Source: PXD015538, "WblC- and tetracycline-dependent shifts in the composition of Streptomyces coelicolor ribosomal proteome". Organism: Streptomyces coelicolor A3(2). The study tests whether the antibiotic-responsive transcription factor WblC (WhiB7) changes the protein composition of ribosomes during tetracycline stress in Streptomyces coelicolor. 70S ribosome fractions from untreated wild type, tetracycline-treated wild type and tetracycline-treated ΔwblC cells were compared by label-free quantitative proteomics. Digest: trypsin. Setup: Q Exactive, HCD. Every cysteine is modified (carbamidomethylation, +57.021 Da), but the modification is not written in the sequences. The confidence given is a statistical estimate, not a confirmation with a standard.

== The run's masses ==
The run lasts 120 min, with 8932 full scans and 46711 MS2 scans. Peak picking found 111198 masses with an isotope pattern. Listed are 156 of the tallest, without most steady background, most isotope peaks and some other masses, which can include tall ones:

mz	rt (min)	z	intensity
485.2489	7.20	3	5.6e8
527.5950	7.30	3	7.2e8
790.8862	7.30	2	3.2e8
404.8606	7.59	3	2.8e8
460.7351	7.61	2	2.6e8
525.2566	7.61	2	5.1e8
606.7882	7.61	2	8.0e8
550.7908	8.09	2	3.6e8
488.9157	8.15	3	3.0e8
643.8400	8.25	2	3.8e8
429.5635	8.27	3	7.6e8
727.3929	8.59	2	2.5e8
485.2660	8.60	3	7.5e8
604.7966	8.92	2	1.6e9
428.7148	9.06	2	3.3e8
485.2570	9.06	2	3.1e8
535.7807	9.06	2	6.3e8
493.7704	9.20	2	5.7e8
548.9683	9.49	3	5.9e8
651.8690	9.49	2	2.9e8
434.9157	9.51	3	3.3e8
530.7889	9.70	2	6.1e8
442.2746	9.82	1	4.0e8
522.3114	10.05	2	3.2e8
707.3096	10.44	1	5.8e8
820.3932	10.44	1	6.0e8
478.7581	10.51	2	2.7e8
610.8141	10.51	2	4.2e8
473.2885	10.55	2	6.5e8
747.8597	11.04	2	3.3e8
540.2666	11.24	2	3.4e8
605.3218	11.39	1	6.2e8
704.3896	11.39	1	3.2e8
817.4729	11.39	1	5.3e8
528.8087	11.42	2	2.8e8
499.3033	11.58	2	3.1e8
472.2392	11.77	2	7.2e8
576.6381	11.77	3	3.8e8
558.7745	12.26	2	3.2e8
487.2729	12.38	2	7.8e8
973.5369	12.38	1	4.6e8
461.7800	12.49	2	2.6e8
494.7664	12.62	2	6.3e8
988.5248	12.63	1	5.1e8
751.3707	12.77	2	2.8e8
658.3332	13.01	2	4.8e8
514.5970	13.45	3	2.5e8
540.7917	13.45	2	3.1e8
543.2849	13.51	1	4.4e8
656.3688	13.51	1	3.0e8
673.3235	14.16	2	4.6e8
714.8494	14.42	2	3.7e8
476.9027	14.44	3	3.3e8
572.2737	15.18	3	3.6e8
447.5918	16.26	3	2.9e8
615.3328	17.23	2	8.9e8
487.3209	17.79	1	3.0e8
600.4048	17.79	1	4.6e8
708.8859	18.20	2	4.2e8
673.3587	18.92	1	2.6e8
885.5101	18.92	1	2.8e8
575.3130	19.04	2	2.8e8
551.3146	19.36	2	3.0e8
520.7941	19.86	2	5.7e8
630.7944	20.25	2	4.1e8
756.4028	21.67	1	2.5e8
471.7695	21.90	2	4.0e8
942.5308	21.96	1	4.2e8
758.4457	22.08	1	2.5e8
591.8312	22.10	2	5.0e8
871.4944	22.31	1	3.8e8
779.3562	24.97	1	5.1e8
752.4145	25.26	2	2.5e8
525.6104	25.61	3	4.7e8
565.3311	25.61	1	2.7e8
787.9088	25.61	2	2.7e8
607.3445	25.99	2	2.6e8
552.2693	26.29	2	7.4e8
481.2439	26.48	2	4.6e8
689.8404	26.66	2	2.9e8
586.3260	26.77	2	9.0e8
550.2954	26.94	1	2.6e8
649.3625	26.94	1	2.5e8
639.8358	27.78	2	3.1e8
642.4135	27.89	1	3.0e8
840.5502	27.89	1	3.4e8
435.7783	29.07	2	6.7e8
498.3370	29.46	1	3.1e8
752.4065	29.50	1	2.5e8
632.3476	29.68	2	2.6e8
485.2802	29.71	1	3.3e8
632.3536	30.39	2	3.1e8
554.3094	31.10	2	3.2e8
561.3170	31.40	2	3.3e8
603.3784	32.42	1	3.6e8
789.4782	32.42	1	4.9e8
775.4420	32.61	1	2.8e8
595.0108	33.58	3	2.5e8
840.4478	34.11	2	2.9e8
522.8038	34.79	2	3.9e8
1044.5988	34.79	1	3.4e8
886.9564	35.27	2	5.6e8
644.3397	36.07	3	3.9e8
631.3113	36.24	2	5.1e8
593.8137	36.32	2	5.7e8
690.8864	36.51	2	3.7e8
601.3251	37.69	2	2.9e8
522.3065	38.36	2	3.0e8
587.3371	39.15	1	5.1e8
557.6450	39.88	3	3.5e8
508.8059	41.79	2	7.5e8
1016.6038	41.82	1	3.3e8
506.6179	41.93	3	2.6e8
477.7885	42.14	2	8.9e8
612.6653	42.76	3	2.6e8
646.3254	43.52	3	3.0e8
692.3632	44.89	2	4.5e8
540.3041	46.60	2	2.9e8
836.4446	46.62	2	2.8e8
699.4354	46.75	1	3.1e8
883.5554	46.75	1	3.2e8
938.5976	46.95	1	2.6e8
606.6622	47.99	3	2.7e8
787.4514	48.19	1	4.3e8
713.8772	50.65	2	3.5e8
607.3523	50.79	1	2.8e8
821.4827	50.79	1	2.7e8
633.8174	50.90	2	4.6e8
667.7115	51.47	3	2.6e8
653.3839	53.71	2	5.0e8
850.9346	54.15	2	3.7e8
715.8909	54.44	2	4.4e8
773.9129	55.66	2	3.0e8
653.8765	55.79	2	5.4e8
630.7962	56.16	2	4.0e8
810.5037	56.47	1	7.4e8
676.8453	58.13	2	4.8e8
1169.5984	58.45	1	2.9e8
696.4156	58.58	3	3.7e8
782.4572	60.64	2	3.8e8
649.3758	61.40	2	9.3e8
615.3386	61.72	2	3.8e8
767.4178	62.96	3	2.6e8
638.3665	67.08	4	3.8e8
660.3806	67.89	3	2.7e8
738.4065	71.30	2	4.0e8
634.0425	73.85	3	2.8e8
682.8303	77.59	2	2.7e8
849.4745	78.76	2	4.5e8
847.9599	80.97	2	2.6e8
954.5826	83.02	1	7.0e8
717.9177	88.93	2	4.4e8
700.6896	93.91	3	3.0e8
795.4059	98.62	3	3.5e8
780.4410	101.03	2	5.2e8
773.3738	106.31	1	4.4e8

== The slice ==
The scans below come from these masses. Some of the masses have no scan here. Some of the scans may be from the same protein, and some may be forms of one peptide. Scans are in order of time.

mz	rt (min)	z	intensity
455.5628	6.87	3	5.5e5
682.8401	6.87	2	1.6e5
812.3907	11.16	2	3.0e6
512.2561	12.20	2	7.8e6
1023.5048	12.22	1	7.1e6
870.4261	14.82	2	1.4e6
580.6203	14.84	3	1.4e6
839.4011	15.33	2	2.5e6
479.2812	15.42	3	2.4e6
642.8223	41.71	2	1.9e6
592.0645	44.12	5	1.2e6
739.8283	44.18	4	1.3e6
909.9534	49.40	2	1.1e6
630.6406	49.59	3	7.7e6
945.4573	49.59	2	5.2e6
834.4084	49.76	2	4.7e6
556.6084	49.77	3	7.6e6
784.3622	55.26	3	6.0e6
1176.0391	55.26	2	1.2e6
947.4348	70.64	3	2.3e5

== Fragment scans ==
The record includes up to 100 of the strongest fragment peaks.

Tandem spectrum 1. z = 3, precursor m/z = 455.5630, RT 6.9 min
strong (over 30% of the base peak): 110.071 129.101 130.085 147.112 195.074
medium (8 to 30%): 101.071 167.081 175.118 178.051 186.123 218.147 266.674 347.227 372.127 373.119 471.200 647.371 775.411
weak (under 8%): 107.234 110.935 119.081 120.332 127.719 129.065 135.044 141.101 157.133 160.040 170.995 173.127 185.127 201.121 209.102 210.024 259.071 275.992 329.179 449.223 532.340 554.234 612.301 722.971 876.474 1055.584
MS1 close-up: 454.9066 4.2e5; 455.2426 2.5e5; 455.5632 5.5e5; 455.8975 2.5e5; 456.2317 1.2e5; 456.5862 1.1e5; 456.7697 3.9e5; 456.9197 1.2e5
Sequences that fit: {"QM[Oxidation]NVTQDGKTVK": "90%"}
Protein: Lipoprotein (SCO4934, Q9EWW2)
Ions assigned: y1 147.112, y3 347.227, y5 532.340, y5^2+ 266.674, y6 647.371, y8 876.474, y1-H2O 129.101, y1-NH3 130.085, b2-NH3 259.071, b3-H2O 372.127, b3-NH3 373.119, b4-H2O 471.200, a1 101.071, internal-VTQ 329.179

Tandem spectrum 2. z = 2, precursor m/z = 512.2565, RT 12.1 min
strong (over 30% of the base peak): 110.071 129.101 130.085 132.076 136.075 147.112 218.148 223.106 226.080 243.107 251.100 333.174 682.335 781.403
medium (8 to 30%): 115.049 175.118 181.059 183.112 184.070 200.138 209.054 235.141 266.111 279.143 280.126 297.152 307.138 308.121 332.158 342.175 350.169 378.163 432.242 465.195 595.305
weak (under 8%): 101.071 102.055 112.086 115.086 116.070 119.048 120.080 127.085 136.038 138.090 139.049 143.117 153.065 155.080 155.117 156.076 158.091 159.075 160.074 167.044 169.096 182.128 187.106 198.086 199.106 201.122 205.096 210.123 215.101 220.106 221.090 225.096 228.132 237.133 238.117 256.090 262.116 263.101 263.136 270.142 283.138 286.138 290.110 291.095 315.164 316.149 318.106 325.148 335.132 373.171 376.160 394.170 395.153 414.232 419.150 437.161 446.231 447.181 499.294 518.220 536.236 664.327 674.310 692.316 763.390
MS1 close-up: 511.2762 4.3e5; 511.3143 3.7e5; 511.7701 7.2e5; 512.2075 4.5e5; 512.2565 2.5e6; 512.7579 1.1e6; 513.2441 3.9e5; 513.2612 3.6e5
Sequences that fit: {"NQVSYVDAK": "99%"}
Protein: Lipoprotein (SCO4934, Q9EWW2)
Ions assigned: y1 147.112, y2 218.148, y3 333.174, y4 432.242, y5 595.305, y6 682.335, y7 781.403, b2 243.107, b3 342.175, y1-H2O 129.101, y1-NH3 130.085, y2-H2O 200.138, y2-NH3 201.122, y3-H2O 315.164, y3-NH3 316.149, y4-H2O 414.232, y6-H2O 664.327, y7-H2O 763.390, y8-H2O^2+ 446.231, b2-H2O 225.096, b2-NH3 226.080, b3-NH3 325.148, b6-NH3 674.310, internal-VS-H2O 169.096, internal-VS 187.106, internal-VD 215.101, internal-SY-CO 223.106, internal-QV 228.132, internal-YV-CO 235.141, internal-SY 251.100, internal-YV 263.136, internal-VDA 286.138, internal-VSY-H2O 332.158, internal-VSY 350.169, internal-YVD 378.163, internal-SYVD 465.195, imm. Q 101.071, imm. Y 136.075

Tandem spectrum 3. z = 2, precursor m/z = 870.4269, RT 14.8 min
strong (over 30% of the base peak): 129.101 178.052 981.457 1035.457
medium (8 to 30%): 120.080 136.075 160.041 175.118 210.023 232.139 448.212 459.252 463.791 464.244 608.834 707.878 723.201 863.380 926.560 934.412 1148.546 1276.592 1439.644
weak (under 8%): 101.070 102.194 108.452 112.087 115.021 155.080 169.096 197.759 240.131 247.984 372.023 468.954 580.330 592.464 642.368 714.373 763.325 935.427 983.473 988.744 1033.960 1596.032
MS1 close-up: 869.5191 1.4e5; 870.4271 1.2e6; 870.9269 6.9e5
Sequences that fit: {"ATKYQITATAQDSEGR": "99%"}
Protein: Lipoprotein (SCO4934, Q9EWW2)
Ions assigned: y1 175.118, y2 232.139, y4 448.212, y8 863.380, y9 934.412, y10 1035.457, y11 1148.546, y12 1276.592, b4 464.244, b2-H2O 155.080, imm. Q 101.070, imm. R-NH3 112.087, imm. Y 136.075

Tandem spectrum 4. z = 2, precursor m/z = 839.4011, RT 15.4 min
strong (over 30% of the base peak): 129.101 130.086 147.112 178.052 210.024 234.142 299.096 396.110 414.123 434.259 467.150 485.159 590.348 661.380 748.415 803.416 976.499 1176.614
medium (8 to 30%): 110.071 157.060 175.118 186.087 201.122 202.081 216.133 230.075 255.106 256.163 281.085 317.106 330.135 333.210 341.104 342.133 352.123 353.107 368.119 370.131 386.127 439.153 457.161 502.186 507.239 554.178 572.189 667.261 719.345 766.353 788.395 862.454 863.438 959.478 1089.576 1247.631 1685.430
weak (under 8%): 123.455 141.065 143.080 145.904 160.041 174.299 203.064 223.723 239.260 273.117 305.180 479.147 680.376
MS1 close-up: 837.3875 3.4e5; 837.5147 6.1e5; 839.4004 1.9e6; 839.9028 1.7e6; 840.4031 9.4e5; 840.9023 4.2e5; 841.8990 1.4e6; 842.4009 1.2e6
Sequences that fit: {"GGSDNASINNSAGVTVSK": "99%"}
Protein: Lipoprotein (SCO4934, Q9EWW2)
Ions assigned: y1 147.112, y2 234.142, y3 333.210, y4 434.259, y6 590.348, y7 661.380, y8 748.415, y9 862.454, y10 976.499, y11 1089.576, y12 1176.614, b3 202.081, b4 317.106, b6 502.186, y1-H2O 129.101, y1-NH3 130.086, y2-H2O 216.133, y10-NH3 959.478, b4-H2O 299.096, b5-NH3 414.123, b6-NH3 485.159, b7-NH3 572.189, internal-NA 186.087, internal-SI 201.122, internal-SD 203.064, internal-DN 230.075, internal-NAS-H2O 255.106, internal-NAS 273.117

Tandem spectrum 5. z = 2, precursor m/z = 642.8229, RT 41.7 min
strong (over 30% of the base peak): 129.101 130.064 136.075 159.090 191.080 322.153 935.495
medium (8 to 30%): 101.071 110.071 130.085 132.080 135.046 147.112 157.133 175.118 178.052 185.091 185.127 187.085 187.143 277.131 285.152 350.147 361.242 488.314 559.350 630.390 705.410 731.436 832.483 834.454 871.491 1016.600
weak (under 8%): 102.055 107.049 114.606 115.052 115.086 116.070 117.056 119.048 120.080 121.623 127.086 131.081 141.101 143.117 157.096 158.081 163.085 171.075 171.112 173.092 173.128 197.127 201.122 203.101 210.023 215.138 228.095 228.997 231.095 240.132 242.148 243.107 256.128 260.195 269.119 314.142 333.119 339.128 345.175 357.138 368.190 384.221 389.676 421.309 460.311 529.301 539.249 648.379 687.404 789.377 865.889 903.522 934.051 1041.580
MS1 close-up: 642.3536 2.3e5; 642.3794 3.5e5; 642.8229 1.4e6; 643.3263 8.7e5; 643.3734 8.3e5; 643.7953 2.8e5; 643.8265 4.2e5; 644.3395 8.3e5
Sequences that fit: {"YWTEGSTVTLK": "99%"}
Protein: Lipoprotein (SCO4934, Q9EWW2)
Ions assigned: y1 147.112, y2 260.195, y3 361.242, y4 460.311, y7 705.410, y8 834.454, y9 935.495, b2 350.147, y1-H2O 129.101, y1-NH3 130.085, y7-H2O 687.404, a2 322.153, internal-GSTV 345.175, imm. E 102.055, imm. Y 136.075, imm. W 159.090

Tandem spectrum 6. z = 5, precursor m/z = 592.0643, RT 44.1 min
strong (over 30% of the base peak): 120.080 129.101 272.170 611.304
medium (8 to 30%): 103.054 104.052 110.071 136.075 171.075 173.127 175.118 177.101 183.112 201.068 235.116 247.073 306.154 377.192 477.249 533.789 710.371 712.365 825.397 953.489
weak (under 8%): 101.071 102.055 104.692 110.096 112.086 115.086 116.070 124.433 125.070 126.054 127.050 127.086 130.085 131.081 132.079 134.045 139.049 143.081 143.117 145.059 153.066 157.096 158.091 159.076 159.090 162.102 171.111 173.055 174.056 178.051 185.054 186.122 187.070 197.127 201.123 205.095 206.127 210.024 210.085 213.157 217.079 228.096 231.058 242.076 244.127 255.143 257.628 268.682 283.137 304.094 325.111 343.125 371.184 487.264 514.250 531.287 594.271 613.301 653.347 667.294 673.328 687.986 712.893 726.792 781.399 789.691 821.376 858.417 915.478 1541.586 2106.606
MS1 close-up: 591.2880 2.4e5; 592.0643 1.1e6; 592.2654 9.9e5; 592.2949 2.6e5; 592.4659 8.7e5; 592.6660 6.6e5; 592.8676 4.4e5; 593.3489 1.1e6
Sequences that fit: {"MDGSTVGFTDDDGKGEYDIKDVPHAMR": "90%"}
Protein: Lipoprotein (SCO4934, Q9EWW2)
Ions assigned: y1 175.118, y2 306.154, y3 377.192, y4 514.250, y4^2+ 257.628, y5 611.304, y6 710.371, y7 825.397, y8 953.489, y8^2+ 477.249, y9^2+ 533.789, y15^2+ 858.417, b2 247.073, b3 304.094, y1-NH3 158.091, y5-NH3 594.271, internal-GS-H2O 127.050, internal-VG-CO 129.101, internal-GS 145.059, internal-VG 157.096, internal-GE-CO 159.076, internal-DG 173.055, internal-TV-CO 173.127, internal-GF-CO 177.101, internal-TV-H2O 183.112, internal-GK 186.122, internal-GE 187.070, internal-VP 197.127, internal-TV 201.123, internal-GF 205.095, internal-TD 217.079, internal-DD 231.058, internal-PH 235.116, internal-KD 244.127, imm. E 102.055, imm. M 104.052, imm. H 110.071, imm. R-NH3 112.086, imm. F 120.080, imm. Y 136.075

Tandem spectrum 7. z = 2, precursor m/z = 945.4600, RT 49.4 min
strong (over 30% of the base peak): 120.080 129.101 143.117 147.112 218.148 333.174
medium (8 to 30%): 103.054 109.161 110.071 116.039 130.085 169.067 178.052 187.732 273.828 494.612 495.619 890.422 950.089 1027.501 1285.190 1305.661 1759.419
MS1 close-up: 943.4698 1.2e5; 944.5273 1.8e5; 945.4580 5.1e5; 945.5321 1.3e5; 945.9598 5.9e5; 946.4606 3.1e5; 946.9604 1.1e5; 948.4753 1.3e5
Sequences that fit: {"GIFGSVNTSHGCVGLADAK": "90%"}
Protein: Lipoprotein (SCO4934, Q9EWW2)
Ions assigned: y1 147.112, y2 218.148, y3 333.174, y9 890.422, y10 1027.501, y1-H2O 129.101, y1-NH3 130.085, a2 143.117, imm. H 110.071, imm. F 120.080

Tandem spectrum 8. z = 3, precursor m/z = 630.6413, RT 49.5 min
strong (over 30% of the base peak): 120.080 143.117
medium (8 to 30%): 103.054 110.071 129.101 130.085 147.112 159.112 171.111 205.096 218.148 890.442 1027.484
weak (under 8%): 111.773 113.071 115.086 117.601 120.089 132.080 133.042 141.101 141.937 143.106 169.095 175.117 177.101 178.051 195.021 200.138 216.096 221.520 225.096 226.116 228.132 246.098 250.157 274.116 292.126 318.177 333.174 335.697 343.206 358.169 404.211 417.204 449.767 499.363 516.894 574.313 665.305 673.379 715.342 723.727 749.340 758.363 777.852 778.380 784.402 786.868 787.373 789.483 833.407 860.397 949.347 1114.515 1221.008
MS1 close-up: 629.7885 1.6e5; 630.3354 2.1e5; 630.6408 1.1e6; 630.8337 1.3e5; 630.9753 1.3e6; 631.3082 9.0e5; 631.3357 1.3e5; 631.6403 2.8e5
The same neutral mass as scan 7, at another charge and at about the same time. The peaks in common include scan 7's y1, y2, y3, y9 and y10.
Sequences that fit: {"GIFGSVNTSHGCVGLADAK": "99%"}
Protein: Lipoprotein (SCO4934, Q9EWW2)
Ions assigned: y1 147.112, y2 218.148, y3 333.174, y4 404.211, y6 574.313, y7 673.379, y8 833.407, y8^2+ 417.204, y9 890.442, y10 1027.484, y11 1114.515, y13^2+ 665.305, y15^2+ 758.363, y16^2+ 786.868, y17^2+ 860.397, b2 171.111, b3 318.177, y1-H2O 129.101, y1-NH3 130.085, y2-H2O 200.138, y15-H2O^2+ 749.340, y16-H2O^2+ 777.852, a2 143.117, internal-FG-CO 177.101, internal-FG 205.096, internal-NT 216.096, internal-SH 225.096, internal-FGS-H2O 274.116, internal-FGS 292.126, internal-GSVN 358.169, imm. H 110.071, imm. F 120.080, imm. C(cam) 133.042

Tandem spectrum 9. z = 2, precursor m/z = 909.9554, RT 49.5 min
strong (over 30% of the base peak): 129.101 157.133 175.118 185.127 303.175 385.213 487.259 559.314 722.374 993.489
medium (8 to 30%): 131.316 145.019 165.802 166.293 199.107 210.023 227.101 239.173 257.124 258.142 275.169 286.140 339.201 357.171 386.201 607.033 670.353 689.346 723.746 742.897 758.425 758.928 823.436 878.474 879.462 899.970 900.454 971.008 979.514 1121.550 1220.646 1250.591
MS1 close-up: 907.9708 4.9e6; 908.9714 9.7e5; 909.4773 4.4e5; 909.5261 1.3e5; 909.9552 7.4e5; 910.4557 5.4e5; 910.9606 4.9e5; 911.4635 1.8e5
Sequences that fit: {"LALDGVEGAN[Deamidated]GVYGVQQK": "85%"}
Protein: Lipoprotein (SCO4934, Q9EWW2)
Ions assigned: y2 275.169, y5 559.314, y6 722.374, y8 878.474, y9 993.489, y11 1121.550, y12 1250.591, b2 185.127, y1-H2O 129.101, y2-NH3 258.142, y3-H2O 385.213, y3-NH3 386.201, a2 157.133, internal-LDG 286.140, internal-ALDG 357.171

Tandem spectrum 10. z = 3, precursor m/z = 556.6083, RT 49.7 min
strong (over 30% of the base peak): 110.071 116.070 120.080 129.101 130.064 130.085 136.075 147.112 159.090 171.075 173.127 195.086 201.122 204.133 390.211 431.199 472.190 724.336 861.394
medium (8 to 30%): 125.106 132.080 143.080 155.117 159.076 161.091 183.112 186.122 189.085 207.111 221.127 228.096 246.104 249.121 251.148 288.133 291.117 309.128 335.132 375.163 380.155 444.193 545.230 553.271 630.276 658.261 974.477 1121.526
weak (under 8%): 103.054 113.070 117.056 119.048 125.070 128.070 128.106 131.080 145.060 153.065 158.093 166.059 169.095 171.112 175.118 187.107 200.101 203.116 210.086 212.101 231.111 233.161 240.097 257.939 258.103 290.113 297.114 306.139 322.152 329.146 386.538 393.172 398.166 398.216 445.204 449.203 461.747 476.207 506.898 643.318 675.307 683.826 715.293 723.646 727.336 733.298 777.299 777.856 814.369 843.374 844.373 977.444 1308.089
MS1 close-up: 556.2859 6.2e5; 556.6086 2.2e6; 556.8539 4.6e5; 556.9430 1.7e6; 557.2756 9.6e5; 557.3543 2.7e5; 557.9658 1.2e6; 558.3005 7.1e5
Sequences that fit: {"LSTSGTFIHGNYWGK": "99%"}
Protein: Lipoprotein (SCO4934, Q9EWW2)
Ions assigned: y1 147.112, y2 204.133, y3 390.211, y4 553.271, y6 724.336, y7 861.394, y7^2+ 431.199, y8 974.477, y12^2+ 683.826, b2 201.122, y1-H2O 129.101, y1-NH3 130.085, y2-H2O 186.122, y2-NH3 187.107, y7-NH3 844.373, y12-NH3^2+ 675.307, b2-H2O 183.112, a2 173.127, internal-GT-CO 131.080, internal-SG 145.060, internal-GT 159.076, internal-ST-CO 161.091, internal-ST-H2O 171.075, internal-ST 189.085, internal-HG 195.086, internal-TF-CO 221.127, internal-TSG-H2O 228.096, internal-TF-H2O 231.111, internal-TSG 246.104, internal-TF 249.121, internal-IH 251.148, internal-HGN 309.128, internal-GNY 335.132, internal-SGTF 393.172, internal-FIH 398.216, internal-HGNY 472.190, imm. H 110.071, imm. F 120.080, imm. Y 136.075, imm. W 159.090

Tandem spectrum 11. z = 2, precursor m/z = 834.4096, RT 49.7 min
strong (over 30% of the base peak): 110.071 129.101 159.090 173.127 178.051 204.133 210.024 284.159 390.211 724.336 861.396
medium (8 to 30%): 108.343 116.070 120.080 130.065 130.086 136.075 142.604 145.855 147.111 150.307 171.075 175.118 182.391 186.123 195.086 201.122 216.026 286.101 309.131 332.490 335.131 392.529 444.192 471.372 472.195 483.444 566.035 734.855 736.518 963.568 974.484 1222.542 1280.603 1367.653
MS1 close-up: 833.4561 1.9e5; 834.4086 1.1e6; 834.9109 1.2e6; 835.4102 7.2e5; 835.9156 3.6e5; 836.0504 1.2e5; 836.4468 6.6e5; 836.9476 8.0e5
Same neutral mass as scan 10, in a different charge state and at about the same time. Shared peaks include that scan's b2, y1, y2, y3, y6, y7 and y8.
Sequences that fit: {"LSTSGTFIHGNYWGK": "99%"}
Protein: Lipoprotein (SCO4934, Q9EWW2)
Ions assigned: y1 147.111, y2 204.133, y3 390.211, y6 724.336, y7 861.396, y8 974.484, b2 201.122, y1-H2O 129.101, y1-NH3 130.086, y2-H2O 186.123, b3-H2O 284.159, a2 173.127, internal-HG 195.086, internal-HGN 309.131, internal-GNY 335.131, imm. H 110.071, imm. F 120.080, imm. Y 136.075, imm. W 159.090

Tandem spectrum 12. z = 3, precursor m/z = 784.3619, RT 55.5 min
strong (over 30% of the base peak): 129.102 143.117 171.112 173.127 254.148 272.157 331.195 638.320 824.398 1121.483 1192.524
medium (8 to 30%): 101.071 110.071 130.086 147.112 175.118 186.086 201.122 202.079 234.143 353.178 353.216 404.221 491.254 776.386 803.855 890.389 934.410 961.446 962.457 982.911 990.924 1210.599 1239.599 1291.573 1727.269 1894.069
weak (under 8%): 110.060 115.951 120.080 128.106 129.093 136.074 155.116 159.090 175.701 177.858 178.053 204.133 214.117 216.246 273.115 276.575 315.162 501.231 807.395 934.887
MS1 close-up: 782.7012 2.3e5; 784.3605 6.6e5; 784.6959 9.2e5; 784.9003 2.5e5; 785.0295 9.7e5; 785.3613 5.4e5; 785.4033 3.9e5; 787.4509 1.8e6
Sequences that fit: {"GITVNSSSGQEVACHWFSTQR": "99%"}
Protein: Lipoprotein (SCO4934, Q9EWW2)
Ions assigned: y1 175.118, y3 404.221, y4 491.254, y5 638.320, y6 824.398, y7 961.446, y8 1121.483, y9 1192.524, y15^2+ 890.389, y17^2+ 990.924, b2 171.112, b3 272.157, b3-H2O 254.148, b4-H2O 353.216, a2 143.117, internal-TV-CO 173.127, internal-GQ 186.086, internal-TV 201.122, internal-NS 202.079, internal-VN 214.117, internal-SGQ 273.115, internal-TVN 315.162, imm. Q 101.071, imm. H 110.071, imm. F 120.080, imm. W 159.090, y7 iso1 962.457

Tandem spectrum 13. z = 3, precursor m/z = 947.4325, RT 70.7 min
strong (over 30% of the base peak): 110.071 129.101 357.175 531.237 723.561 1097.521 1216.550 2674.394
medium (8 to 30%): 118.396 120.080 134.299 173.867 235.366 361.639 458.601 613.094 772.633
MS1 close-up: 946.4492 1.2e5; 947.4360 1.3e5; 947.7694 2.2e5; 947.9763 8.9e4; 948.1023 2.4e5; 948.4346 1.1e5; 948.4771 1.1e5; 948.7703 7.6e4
Sequences that fit: {"AAHENASFTTVSPENSFIGTFTPDDGK": "60%"}
Protein: Lipoprotein (SCO4934, Q9EWW2), if the peptide is right
Ions assigned: y5 531.237, b12 1216.550, y1-H2O 129.101, imm. H 110.071, imm. F 120.080

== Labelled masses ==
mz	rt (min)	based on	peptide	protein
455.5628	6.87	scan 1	QM[Oxidation]NVTQDGKTVK	Lipoprotein (Q9EWW2)
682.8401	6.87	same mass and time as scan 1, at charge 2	QM[Oxidation]NVTQDGKTVK	Lipoprotein (Q9EWW2)
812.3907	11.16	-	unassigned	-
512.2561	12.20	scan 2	NQVSYVDAK	Lipoprotein (Q9EWW2)
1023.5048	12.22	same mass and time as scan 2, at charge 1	NQVSYVDAK	Lipoprotein (Q9EWW2)
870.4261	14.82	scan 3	ATKYQITATAQDSEGR	Lipoprotein (Q9EWW2)
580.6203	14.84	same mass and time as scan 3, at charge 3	ATKYQITATAQDSEGR	Lipoprotein (Q9EWW2)
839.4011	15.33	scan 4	GGSDNASINNSAGVTVSK	Lipoprotein (Q9EWW2)
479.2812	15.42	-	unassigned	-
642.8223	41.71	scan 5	YWTEGSTVTLK	Lipoprotein (Q9EWW2)
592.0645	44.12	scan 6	MDGSTVGFTDDDGKGEYDIKDVPHAMR	Lipoprotein (Q9EWW2)
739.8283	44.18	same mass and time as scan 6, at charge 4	MDGSTVGFTDDDGKGEYDIKDVPHAMR	Lipoprotein (Q9EWW2)
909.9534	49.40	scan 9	LALDGVEGAN[Deamidated]GVYGVQQK	Lipoprotein (Q9EWW2)
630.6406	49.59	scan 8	GIFGSVNTSHGCVGLADAK	Lipoprotein (Q9EWW2)
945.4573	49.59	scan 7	GIFGSVNTSHGCVGLADAK	Lipoprotein (Q9EWW2)
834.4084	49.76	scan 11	LSTSGTFIHGNYWGK	Lipoprotein (Q9EWW2)
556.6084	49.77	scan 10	LSTSGTFIHGNYWGK	Lipoprotein (Q9EWW2)
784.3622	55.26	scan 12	GITVNSSSGQEVACHWFSTQR	Lipoprotein (Q9EWW2)
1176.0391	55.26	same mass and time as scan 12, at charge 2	GITVNSSSGQEVACHWFSTQR	Lipoprotein (Q9EWW2)
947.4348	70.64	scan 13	AAHENASFTTVSPENSFIGTFTPDDGK (uncertain)	Lipoprotein (Q9EWW2), if the peptide is right

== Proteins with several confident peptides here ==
- Scans 1, 2, 3, 4, 5, 6, 7, 8, 9, 10, 11 and 12: 10 peptides of Lipoprotein (SCO4934, Q9EWW2). These scans cover residues 64-81, 117-132, 184-204, 212-240, 249-257, 260-271 and 300-360 of its 414 residues. Scan 13 may belong here too.